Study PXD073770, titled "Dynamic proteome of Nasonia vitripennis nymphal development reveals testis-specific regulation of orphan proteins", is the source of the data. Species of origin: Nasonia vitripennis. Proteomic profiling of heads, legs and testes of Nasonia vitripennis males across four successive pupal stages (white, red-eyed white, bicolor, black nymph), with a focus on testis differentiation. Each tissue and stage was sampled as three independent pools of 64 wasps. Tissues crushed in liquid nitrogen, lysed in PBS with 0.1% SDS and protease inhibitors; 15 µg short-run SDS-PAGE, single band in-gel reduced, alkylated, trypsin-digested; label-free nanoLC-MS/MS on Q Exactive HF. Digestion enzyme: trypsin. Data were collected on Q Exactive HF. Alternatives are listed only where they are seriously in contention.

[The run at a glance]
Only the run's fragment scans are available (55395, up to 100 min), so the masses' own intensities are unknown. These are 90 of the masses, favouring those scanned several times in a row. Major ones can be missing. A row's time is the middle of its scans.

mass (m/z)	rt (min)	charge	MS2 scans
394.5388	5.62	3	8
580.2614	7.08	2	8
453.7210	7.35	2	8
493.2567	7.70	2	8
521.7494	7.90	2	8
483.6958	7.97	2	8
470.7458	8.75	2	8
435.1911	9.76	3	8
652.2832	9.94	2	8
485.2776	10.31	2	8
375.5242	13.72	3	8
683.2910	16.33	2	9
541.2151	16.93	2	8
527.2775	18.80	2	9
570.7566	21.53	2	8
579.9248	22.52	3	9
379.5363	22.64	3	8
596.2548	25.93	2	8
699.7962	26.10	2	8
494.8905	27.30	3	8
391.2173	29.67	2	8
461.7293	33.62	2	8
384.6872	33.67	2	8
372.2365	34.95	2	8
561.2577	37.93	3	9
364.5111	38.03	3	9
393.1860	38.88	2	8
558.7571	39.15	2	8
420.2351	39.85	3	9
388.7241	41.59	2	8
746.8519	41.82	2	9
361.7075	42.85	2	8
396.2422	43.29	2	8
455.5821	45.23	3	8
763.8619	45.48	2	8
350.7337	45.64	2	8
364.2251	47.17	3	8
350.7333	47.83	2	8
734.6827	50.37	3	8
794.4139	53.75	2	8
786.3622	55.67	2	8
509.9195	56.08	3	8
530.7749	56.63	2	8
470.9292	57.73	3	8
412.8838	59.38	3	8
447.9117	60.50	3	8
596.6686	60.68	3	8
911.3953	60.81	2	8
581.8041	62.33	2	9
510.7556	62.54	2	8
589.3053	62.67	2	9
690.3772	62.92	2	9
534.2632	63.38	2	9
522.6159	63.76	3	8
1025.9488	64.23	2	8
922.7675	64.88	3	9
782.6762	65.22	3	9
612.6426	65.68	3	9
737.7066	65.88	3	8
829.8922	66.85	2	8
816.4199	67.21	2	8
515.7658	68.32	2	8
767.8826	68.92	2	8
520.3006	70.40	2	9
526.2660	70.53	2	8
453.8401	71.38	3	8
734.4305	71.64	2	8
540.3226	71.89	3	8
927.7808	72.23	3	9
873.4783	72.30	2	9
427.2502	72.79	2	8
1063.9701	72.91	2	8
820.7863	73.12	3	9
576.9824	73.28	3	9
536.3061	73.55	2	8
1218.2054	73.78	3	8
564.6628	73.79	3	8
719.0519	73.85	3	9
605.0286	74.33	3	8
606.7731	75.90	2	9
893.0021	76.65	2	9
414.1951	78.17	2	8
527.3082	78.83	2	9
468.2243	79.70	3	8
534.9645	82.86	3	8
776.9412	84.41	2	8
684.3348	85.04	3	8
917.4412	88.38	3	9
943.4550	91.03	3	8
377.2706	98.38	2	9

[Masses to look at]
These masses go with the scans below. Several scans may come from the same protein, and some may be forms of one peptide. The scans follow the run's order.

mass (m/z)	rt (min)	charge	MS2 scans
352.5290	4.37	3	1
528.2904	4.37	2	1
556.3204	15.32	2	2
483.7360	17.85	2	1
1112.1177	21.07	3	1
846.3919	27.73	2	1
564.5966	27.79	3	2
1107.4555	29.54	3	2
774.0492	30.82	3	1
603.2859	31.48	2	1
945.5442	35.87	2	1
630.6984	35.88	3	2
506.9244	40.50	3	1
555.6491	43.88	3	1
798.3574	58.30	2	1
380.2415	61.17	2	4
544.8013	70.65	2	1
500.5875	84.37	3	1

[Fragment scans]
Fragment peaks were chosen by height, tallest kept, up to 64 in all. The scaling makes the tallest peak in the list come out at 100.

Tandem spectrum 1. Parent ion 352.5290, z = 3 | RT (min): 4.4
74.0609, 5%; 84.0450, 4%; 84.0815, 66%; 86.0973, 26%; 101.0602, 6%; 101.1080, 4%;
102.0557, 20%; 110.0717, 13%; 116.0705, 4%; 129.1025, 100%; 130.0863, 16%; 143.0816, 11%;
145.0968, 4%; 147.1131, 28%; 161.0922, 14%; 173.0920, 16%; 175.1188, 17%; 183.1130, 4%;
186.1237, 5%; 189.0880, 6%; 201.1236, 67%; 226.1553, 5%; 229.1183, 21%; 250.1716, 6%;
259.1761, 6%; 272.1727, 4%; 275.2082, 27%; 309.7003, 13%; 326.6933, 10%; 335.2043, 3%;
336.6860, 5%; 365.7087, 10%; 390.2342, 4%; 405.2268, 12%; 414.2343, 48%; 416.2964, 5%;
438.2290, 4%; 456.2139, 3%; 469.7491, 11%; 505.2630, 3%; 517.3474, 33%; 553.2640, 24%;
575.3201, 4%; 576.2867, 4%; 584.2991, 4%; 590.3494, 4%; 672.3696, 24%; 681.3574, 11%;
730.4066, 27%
Best hit: VEPPKDDKK (confidence 0.99)
Fragment ions:
ion	m/z
y1++	74.0609
imm. E-H2O	84.0450
imm. K-NH3	84.0815
imm. K	101.1080
imm. E	102.0557
y1-H2O	129.1025
y1-NH3	130.0863
y1	147.1131
a2	201.1236
b2	229.1183
y2	275.2082
y6++	365.7087
y3	390.2342
y7-H2O++	405.2268
y7++	414.2343
y8-H2O++	469.7491
y4	505.2630
internal PPKDD	553.2640
internal PPKDDK	681.3574
y6	730.4066

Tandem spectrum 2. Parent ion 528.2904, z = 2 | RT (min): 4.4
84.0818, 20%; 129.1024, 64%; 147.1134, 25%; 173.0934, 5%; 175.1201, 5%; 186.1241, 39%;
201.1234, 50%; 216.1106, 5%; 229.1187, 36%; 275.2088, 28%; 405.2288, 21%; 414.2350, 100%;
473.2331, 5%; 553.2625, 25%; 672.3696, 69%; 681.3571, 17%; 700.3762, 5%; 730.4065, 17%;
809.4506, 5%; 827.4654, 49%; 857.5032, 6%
The same neutral mass as scan 1, at another charge and at about the same time. The peaks in common include that scan's b2, y1, y2, y6 and y7++.
Best hit: VEPPKDDKK (confidence 0.99)
Fragment ions:
ion	m/z
imm. K-NH3	84.0818
y1-H2O	129.1024
y1	147.1134
a2	201.1234
b2	229.1187
y2	275.2088
y7-H2O++	405.2288
y7++	414.2350
internal PPKDD	553.2625
internal PPKDDK	681.3571
y6	730.4065
y7-H2O	809.4506
y7	827.4654

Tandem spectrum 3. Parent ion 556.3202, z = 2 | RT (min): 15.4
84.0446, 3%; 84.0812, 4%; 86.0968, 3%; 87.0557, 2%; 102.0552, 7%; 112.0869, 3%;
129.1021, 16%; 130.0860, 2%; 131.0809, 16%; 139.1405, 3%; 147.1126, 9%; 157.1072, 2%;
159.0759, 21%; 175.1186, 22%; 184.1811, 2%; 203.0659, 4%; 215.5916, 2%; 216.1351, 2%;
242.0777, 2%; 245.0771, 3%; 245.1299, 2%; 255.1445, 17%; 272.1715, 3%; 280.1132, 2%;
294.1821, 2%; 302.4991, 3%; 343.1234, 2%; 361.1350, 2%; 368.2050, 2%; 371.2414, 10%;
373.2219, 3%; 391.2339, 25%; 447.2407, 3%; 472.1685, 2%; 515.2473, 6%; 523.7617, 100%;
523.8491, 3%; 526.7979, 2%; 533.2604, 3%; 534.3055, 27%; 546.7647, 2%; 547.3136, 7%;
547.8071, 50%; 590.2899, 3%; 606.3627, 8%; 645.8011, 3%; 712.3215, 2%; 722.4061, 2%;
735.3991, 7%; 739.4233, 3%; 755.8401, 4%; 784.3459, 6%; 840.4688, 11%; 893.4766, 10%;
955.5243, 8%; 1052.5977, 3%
Best hit: RVQLNQTPR (confidence 0.99)
Fragment ions:
ion	m/z
imm. Q-NH3	84.0446
imm. L/I	86.0968
imm. N	87.0557
imm. R-NH3	112.0869
y1-H2O	157.1072
y1	175.1186
y2-NH3	255.1445
y2	272.1715
y3	373.2219
precursor-H2O++	547.3136
precursor-NH3++	547.8071
b6-NH3	722.4061
b6	739.4233
b7	840.4688
y8	955.5243

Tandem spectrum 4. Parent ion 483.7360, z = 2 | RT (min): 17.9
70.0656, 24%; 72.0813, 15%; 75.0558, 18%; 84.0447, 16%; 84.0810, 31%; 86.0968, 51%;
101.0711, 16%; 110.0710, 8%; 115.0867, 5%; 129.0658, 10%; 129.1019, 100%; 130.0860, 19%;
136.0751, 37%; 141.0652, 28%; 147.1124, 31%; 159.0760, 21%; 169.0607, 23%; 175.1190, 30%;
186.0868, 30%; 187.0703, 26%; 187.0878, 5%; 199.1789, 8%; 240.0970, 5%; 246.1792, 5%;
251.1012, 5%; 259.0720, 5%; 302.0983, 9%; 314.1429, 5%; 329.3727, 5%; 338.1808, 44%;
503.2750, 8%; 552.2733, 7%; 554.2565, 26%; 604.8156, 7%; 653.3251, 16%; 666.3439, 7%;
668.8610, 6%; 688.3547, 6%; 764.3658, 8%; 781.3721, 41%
Best hit: GQQVTDYR (confidence 0.99)
Fragment ions:
ion	m/z
imm. V	72.0813
imm. Q-NH3	84.0447
imm. Q	101.0711
imm. Y	136.0751
b2-NH3	169.0607
y1	175.1190
b2	186.0868
b2 iso1	187.0878
b3	314.1429
y2	338.1808
y4	554.2565
y5	653.3251
y6-NH3	764.3658
y6	781.3721

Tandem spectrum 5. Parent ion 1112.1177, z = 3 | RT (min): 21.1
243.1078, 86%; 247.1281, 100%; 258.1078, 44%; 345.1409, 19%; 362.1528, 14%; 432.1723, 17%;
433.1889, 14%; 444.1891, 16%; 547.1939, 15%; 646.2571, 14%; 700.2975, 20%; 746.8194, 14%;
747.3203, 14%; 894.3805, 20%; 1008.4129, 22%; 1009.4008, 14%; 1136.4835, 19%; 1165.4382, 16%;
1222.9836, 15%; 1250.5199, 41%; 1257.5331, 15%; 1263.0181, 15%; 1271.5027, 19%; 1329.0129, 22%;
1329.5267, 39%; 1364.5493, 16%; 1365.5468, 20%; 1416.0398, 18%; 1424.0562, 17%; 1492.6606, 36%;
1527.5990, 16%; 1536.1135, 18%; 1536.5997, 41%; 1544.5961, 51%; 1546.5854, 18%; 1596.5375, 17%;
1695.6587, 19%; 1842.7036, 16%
Best hit: NQNSQQGHNQNNQSDNEDKM[Oxidation]DVDSSAADVE (confidence 0.99)
Fragment ions:
ion	m/z
b2	243.1078
y2	247.1281
internal AAD	258.1078
y3	362.1528
y4	433.1889
b4	444.1891
b6	700.2975
b13++	746.8194
b13++ iso1	747.3203
b8	894.3805
b9	1008.4129
b10	1136.4835
b11	1250.5199
b22-NH3++	1263.0181
b22++	1271.5027
b23++	1329.0129
b12	1364.5493
b12 iso1	1365.5468
b25++	1416.0398
b28-NH3++	1536.1135
b28++	1544.5961
y28++	1546.5854
y17	1842.7036

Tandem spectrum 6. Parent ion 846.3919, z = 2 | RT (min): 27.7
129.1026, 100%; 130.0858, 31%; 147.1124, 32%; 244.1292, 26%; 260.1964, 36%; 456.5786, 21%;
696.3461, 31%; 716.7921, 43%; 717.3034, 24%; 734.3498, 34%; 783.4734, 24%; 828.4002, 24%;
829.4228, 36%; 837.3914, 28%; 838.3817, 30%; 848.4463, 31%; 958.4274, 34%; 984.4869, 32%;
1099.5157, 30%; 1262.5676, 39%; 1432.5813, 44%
Best hit: GEDKYDHISEEEIK (confidence 0.90)
Fragment ions:
ion	m/z
y1-H2O	129.1026
y1-NH3	130.0858
y1	147.1124
internal DK	244.1292
y2	260.1964
b12++	716.7921
y6	734.3498
y7-H2O	829.4228
precursor-H2O++	837.3914
b8	958.4274
y8	984.4869
y9	1099.5157
y10	1262.5676
b12	1432.5813

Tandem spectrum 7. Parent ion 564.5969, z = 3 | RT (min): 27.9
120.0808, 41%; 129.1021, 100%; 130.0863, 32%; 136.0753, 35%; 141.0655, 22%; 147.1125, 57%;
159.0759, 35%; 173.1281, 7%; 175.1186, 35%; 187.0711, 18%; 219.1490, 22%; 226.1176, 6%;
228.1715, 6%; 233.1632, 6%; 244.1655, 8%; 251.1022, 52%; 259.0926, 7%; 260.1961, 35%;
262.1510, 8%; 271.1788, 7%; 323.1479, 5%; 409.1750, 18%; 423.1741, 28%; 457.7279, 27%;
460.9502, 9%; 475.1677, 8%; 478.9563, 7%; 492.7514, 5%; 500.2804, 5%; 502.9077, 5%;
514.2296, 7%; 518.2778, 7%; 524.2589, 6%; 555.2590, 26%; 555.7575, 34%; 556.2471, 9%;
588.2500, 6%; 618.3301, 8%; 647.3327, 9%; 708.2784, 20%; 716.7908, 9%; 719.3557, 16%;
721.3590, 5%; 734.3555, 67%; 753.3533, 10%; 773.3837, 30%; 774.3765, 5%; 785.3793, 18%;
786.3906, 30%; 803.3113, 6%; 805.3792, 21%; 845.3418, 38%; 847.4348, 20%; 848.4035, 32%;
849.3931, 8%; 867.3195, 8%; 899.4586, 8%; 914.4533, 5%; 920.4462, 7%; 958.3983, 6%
Same neutral mass as scan 6, at another charge and at about the same time. Shared peaks include that scan's b12++, y1, y2 and y6.
Best hit: GEDKYDHISEEEIK (confidence 0.99)
Fragment ions:
ion	m/z
y1-H2O	129.1021
y1-NH3	130.0863
imm. Y	136.0753
y1	147.1125
a2	159.0759
b2	187.0711
y2	260.1961
b7++	423.1741
internal SEEE	475.1677
y8++	492.7514
b9-H2O++	514.2296
y4	518.2778
y5	647.3327
b6	708.2784
b12++	716.7908
y6	734.3555
y12++	753.3533
b7	845.3418
y7	847.4348

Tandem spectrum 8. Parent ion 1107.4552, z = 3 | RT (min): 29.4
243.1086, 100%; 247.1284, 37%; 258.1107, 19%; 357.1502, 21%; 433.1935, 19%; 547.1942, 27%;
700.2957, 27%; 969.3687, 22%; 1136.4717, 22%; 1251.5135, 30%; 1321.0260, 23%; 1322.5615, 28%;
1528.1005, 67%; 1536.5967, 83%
Best hit: NQNSQQGHNQNNQSDNEDKMDVDSSAADVE via the M+2 peak (confidence 0.60); else something else (confidence 0.40)
Fragment ions:
ion	m/z
b2	243.1086
y2	247.1284
b3	357.1502
y4	433.1935
b6	700.2957
y18-NH3++	969.3687
b10	1136.4717
b23++	1321.0260
b28-NH3++	1528.1005
b28++	1536.5967

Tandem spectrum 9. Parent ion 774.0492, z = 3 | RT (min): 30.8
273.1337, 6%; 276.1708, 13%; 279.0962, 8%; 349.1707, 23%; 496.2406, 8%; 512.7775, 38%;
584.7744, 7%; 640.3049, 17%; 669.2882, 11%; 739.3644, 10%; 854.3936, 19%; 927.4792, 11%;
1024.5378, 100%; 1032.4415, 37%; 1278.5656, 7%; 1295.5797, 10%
Best hit: HSTSINVDQNAQPPQQVEAQK via the M+1 peak (confidence 0.90)
Fragment ions:
ion	m/z
y9++	512.7775
b6	640.3049
b7	739.3644
b8	854.3936
y8	927.4792
y9	1024.5378
b12-NH3	1278.5656
b12	1295.5797

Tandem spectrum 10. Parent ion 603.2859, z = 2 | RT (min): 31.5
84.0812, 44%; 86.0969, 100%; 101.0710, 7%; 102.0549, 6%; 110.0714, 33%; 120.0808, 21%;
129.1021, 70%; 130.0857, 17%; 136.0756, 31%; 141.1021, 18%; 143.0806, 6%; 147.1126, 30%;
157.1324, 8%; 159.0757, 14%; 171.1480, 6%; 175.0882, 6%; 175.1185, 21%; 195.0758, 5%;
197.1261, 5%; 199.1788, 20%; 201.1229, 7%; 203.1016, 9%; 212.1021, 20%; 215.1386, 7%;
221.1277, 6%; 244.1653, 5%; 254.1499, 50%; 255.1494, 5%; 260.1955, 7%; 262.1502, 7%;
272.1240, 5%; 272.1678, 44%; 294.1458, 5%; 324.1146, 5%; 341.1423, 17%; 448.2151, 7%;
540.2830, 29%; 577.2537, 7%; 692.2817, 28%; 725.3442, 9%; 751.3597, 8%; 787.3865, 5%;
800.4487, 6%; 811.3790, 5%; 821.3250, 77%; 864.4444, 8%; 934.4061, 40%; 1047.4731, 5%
Best hit: ASLIEDEGESR (confidence 0.99)
Fragment ions:
ion	m/z
imm. L/I	86.0969
imm. E	102.0549
b2	159.0757
y1	175.1185
a3	244.1653
b3-H2O	254.1499
y2	262.1502
y4	448.2151
y5	577.2537
y6	692.2817
y7	821.3250
y8	934.4061

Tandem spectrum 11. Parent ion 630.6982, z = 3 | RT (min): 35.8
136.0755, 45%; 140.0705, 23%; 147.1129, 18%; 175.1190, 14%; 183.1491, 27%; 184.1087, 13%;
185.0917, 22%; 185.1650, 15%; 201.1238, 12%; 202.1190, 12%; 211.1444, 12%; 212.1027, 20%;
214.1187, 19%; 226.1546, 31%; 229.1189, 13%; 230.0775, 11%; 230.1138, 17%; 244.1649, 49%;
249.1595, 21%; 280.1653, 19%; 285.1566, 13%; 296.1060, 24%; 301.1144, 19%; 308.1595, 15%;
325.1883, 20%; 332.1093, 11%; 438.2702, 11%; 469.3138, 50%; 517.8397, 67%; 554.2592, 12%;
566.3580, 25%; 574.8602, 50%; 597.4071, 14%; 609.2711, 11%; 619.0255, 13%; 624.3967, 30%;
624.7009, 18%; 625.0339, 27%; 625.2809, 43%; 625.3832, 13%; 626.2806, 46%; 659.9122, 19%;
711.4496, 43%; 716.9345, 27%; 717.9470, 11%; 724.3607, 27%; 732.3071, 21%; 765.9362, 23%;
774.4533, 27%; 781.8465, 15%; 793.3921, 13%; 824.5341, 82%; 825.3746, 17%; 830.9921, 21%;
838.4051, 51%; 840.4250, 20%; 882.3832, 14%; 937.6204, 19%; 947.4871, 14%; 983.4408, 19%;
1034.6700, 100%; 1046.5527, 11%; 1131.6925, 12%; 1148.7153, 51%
Best hit: QTLDNAVNPILNKPKPK (confidence 0.99)
Fragment ions:
ion	m/z
y1	147.1129
internal PI-CO	183.1491
internal LD-CO	201.1238
a2	202.1190
internal PI	211.1444
b2-H2O	212.1027
internal VN	214.1187
y2-H2O	226.1546
internal LD	229.1189
internal DN	230.0775
b2	230.1138
y2	244.1649
internal NAV	285.1566
internal DNA	301.1144
b3-H2O	325.1883
internal NPIL	438.2702
y4	469.3138
y9++	517.8397
b5-H2O	554.2592
y10++	574.8602
y5	597.4071
y11++	624.3967
precursor-H2O+++	624.7009
precursor-H2O+++ iso1	625.0339
b6-NH3	626.2806
y12++	659.9122
y6	711.4496
y13++	716.9345
b7-H2O	724.3607
y14-NH3++	765.9362
y14++	774.4533
y7	824.5341
y15++	830.9921
b8-H2O	838.4051
y8	937.6204
y9	1034.6700
y10-NH3	1131.6925
y10	1148.7153

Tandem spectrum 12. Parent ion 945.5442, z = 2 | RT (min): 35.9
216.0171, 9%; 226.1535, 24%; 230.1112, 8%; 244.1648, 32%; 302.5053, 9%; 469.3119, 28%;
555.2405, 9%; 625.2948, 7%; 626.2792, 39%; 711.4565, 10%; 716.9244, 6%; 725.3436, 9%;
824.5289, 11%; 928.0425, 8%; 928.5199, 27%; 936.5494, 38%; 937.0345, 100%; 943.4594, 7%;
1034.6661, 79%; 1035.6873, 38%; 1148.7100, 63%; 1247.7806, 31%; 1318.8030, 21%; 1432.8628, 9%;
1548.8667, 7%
Same neutral mass as scan 11, in a different charge state and at about the same time. Shared peaks include scan 11's b2, y2, y4, y6, y7, y9, y10 and y13++.
Best hit: QTLDNAVNPILNKPKPK (confidence 0.99)
Fragment ions:
ion	m/z
y2-H2O	226.1535
b2	230.1112
y2	244.1648
y4	469.3119
b5-NH3	555.2405
b6-H2O	625.2948
b6-NH3	626.2792
y6	711.4565
y13++	716.9244
b7-NH3	725.3436
y7	824.5289
precursor-H2O++	936.5494
precursor-NH3++	937.0345
y9	1034.6661
y10	1148.7100
y11	1247.7806
y12	1318.8030
y13	1432.8628

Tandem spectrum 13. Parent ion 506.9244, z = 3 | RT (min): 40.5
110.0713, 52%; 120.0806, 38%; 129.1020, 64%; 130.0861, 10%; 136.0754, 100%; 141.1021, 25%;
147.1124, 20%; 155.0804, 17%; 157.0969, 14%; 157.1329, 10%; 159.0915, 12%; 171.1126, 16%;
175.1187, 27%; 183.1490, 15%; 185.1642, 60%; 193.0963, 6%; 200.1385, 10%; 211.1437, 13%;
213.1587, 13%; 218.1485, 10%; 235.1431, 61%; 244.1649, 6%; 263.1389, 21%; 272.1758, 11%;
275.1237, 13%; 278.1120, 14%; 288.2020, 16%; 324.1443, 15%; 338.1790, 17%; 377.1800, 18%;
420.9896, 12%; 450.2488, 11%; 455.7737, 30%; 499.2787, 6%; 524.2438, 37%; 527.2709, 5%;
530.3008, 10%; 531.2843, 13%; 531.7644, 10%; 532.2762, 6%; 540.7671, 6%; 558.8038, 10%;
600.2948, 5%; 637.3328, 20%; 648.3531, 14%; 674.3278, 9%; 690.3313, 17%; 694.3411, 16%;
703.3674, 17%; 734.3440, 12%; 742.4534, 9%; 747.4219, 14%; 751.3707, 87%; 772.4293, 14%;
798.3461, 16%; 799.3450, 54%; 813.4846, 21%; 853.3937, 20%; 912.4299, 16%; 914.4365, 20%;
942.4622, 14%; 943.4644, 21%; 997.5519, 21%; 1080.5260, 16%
Best hit: TQQPPIYC[Carbamidomethyl]NQIR via the M+1 peak (confidence 0.85); else something else (confidence 0.15)
Fragment ions:
ion	m/z
imm. Y	136.0754
y1	175.1187
y2	288.2020
y4	530.3008
y5	690.3313
y6	853.3937

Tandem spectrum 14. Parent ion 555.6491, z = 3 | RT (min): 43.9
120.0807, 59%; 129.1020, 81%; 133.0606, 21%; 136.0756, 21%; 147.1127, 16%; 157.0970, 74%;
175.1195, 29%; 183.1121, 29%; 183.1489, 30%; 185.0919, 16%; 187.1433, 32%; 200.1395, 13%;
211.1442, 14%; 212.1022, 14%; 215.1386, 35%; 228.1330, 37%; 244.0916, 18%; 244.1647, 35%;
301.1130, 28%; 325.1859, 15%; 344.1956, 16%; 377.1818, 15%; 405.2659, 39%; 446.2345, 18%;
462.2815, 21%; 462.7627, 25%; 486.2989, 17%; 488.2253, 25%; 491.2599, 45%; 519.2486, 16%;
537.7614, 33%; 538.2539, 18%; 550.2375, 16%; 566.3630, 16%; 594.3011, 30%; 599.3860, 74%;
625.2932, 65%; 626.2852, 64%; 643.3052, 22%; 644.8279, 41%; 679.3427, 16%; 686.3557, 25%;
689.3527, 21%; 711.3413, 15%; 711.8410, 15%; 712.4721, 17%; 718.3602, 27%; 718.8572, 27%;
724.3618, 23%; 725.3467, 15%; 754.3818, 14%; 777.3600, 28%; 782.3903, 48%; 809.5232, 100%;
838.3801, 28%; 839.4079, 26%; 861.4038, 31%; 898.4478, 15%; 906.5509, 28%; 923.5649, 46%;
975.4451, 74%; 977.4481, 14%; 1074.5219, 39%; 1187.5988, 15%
Compared with scan 11, the neutral mass is about 225.15 Da lighter. Recurring here: scan 11's y1 and y2. Moved by the same mass, divided by the ion's charge: that scan's y6 to 486.2989 (y4 here), y7 to 599.3860 (y5 here), y8 to 712.4721 (y6 here), y9 to 809.5232 (y7 here), y9++ to 405.2659 (y7++ here).
Best hit: QTLDNAVNPILNKPK (confidence 0.99)
Fragment ions:
ion	m/z
y1-H2O	129.1020
y1	147.1127
b2-H2O	212.1022
y2	244.1647
internal DNA	301.1130
b3-H2O	325.1859
y7++	405.2659
y8++	462.2815
y4	486.2989
internal PILNK	566.3630
y5	599.3860
b6-H2O	625.2932
b6	643.3052
y6	712.4721
b7-H2O	724.3618
b7-NH3	725.3467
y7	809.5232
y8	923.5649

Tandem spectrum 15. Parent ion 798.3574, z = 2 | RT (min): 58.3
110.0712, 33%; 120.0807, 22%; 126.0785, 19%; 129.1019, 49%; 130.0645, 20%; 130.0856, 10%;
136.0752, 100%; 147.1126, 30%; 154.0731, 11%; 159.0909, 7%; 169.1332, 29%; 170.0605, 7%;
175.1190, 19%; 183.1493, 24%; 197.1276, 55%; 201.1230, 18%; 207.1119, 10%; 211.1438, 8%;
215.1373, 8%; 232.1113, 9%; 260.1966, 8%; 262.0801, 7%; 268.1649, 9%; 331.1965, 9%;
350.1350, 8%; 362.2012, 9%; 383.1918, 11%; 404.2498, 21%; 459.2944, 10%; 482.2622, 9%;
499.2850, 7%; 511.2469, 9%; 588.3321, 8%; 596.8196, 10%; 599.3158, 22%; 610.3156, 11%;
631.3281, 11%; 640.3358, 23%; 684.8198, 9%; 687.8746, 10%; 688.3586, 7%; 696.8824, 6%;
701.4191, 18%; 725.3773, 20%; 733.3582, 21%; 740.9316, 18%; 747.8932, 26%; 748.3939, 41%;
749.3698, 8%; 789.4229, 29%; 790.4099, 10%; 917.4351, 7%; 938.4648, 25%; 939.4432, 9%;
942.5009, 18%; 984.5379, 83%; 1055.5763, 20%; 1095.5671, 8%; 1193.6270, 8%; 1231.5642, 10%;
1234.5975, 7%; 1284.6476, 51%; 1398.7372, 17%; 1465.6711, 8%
Best hit: none found

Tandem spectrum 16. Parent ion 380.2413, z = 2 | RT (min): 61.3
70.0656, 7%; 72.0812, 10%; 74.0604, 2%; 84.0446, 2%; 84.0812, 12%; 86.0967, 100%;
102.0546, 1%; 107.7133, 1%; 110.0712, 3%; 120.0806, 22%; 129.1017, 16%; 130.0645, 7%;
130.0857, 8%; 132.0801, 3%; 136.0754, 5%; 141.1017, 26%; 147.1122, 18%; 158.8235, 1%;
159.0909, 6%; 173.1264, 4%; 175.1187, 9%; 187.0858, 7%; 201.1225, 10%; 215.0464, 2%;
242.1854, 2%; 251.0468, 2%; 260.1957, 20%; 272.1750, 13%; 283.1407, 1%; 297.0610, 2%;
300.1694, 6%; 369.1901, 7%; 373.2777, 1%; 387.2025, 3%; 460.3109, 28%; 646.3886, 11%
Best hit: KNGSLIK (confidence 0.98)
Fragment ions:
ion	m/z
imm. K-NH3	84.0812
imm. L/I	86.0967
y1-H2O	129.1017
y1-NH3	130.0857
y1	147.1122
internal SL-CO	173.1264
internal SL	201.1225
y2-H2O	242.1854
y2	260.1957
a3	272.1750
b3-NH3	283.1407
b3	300.1694
b4-H2O	369.1901
y3	373.2777
b4	387.2025
y4	460.3109

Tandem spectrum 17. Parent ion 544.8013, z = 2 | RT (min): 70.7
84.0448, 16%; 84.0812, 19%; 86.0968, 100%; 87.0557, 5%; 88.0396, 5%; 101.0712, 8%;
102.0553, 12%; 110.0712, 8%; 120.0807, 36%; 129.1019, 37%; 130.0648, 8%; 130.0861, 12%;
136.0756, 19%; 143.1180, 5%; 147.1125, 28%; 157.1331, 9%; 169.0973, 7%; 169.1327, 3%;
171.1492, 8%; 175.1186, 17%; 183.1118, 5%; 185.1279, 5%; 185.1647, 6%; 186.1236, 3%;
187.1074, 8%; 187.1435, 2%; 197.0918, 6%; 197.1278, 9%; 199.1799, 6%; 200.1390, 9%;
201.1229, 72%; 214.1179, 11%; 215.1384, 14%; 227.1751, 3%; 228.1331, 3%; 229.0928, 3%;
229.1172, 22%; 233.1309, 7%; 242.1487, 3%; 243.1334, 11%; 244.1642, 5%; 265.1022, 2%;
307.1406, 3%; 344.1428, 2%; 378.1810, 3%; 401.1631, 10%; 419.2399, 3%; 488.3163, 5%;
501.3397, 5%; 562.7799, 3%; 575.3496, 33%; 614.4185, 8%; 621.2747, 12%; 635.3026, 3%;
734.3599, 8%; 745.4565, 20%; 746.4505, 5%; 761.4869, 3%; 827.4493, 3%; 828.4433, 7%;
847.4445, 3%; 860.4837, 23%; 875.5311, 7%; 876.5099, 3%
Best hit: DLDGISTVLR (confidence 0.99)
Fragment ions:
ion	m/z
imm. L/I	86.0968
a1	88.0396
y1	175.1186
a2	201.1229
b2	229.1172
b3	344.1428
b4	401.1631
y4	488.3163
y5	575.3496
y7	745.4565
y8	860.4837
Probable second peptide in the scan: ELILGWAC[Carbamidomethyl]K/2 at m/z 545.29, with y1 147.1125, b2 243.1334, y2 307.1406, y3 378.1810, y5 621.2747, y6 734.3599, y7 847.4445

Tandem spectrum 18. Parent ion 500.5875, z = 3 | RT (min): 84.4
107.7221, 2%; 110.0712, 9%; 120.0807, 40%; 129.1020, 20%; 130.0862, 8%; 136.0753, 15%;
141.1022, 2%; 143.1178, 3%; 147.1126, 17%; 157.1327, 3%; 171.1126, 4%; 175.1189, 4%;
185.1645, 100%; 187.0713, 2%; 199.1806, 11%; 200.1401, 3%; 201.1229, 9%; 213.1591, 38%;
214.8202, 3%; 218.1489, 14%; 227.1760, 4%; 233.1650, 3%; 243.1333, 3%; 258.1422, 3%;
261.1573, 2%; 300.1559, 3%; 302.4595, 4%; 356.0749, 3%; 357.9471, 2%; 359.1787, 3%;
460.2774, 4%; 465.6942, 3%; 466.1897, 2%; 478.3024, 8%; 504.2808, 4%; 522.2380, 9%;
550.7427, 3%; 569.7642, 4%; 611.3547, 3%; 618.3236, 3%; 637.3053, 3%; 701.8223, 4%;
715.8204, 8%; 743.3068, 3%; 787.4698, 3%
Best hit: unidentified

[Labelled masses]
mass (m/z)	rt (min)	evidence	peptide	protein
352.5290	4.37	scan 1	VEPPKDDKK	97 kDa heat shock protein (A0A7M7H8Q3)
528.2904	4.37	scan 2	VEPPKDDKK	97 kDa heat shock protein (A0A7M7H8Q3)
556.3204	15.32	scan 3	RVQLNQTPR	97 kDa heat shock protein (A0A7M7H8Q3)
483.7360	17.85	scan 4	GQQVTDYR	Acetyl-CoA carboxylase (A0A7M7QP62)
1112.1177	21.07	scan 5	NQNSQQGHNQNNQSDNEDKM[Oxidation]DVDSSAADVE	97 kDa heat shock protein (A0A7M7H8Q3)
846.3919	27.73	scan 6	GEDKYDHISEEEIK	97 kDa heat shock protein (A0A7M7H8Q3)
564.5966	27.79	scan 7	GEDKYDHISEEEIK	97 kDa heat shock protein (A0A7M7H8Q3)
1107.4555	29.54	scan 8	NQNSQQGHNQNNQSDNEDKMDVDSSAADVE via the M+2 peak (uncertain)	97 kDa heat shock protein (A0A7M7H8Q3), if the peptide is right
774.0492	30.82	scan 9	HSTSINVDQNAQPPQQVEAQK via the M+1 peak	Acetyl-CoA carboxylase (A0A7M7QP62)
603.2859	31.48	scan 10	ASLIEDEGESR	Acetyl-CoA carboxylase (A0A7M7QP62)
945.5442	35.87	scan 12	QTLDNAVNPILNKPKPK	97 kDa heat shock protein (A0A7M7H8Q3)
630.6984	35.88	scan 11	QTLDNAVNPILNKPKPK	97 kDa heat shock protein (A0A7M7H8Q3)
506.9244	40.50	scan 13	TQQPPIYC[Carbamidomethyl]NQIR via the M+1 peak	97 kDa heat shock protein (A0A7M7H8Q3)
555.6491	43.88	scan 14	QTLDNAVNPILNKPK	97 kDa heat shock protein (A0A7M7H8Q3)
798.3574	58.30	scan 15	unknown	-
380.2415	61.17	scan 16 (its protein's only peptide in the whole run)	KNGSLIK	Uncharacterized protein (A0A7M7Q0G8) (rests on one peptide)
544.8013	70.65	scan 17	DLDGISTVLR	Acetyl-CoA carboxylase (A0A7M7QP62)
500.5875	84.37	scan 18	unknown	-

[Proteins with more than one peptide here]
- Scans 1, 2, 3, 5, 6, 7, 11, 12, 13 and 14: 7 peptides of 97 kDa heat shock protein (A0A7M7H8Q3). These scans cover residues 743-756, 773-793, 797-822 and 830-859 of its 859 residues. Scan 8 may belong here too.
- Scans 4, 9, 10 and 17: 4 peptides of Acetyl-CoA carboxylase (A0A7M7QP62). These scans cover residues 1313-1333, 1449-1456, 1815-1825 and 1934-1943 of its 2406 residues.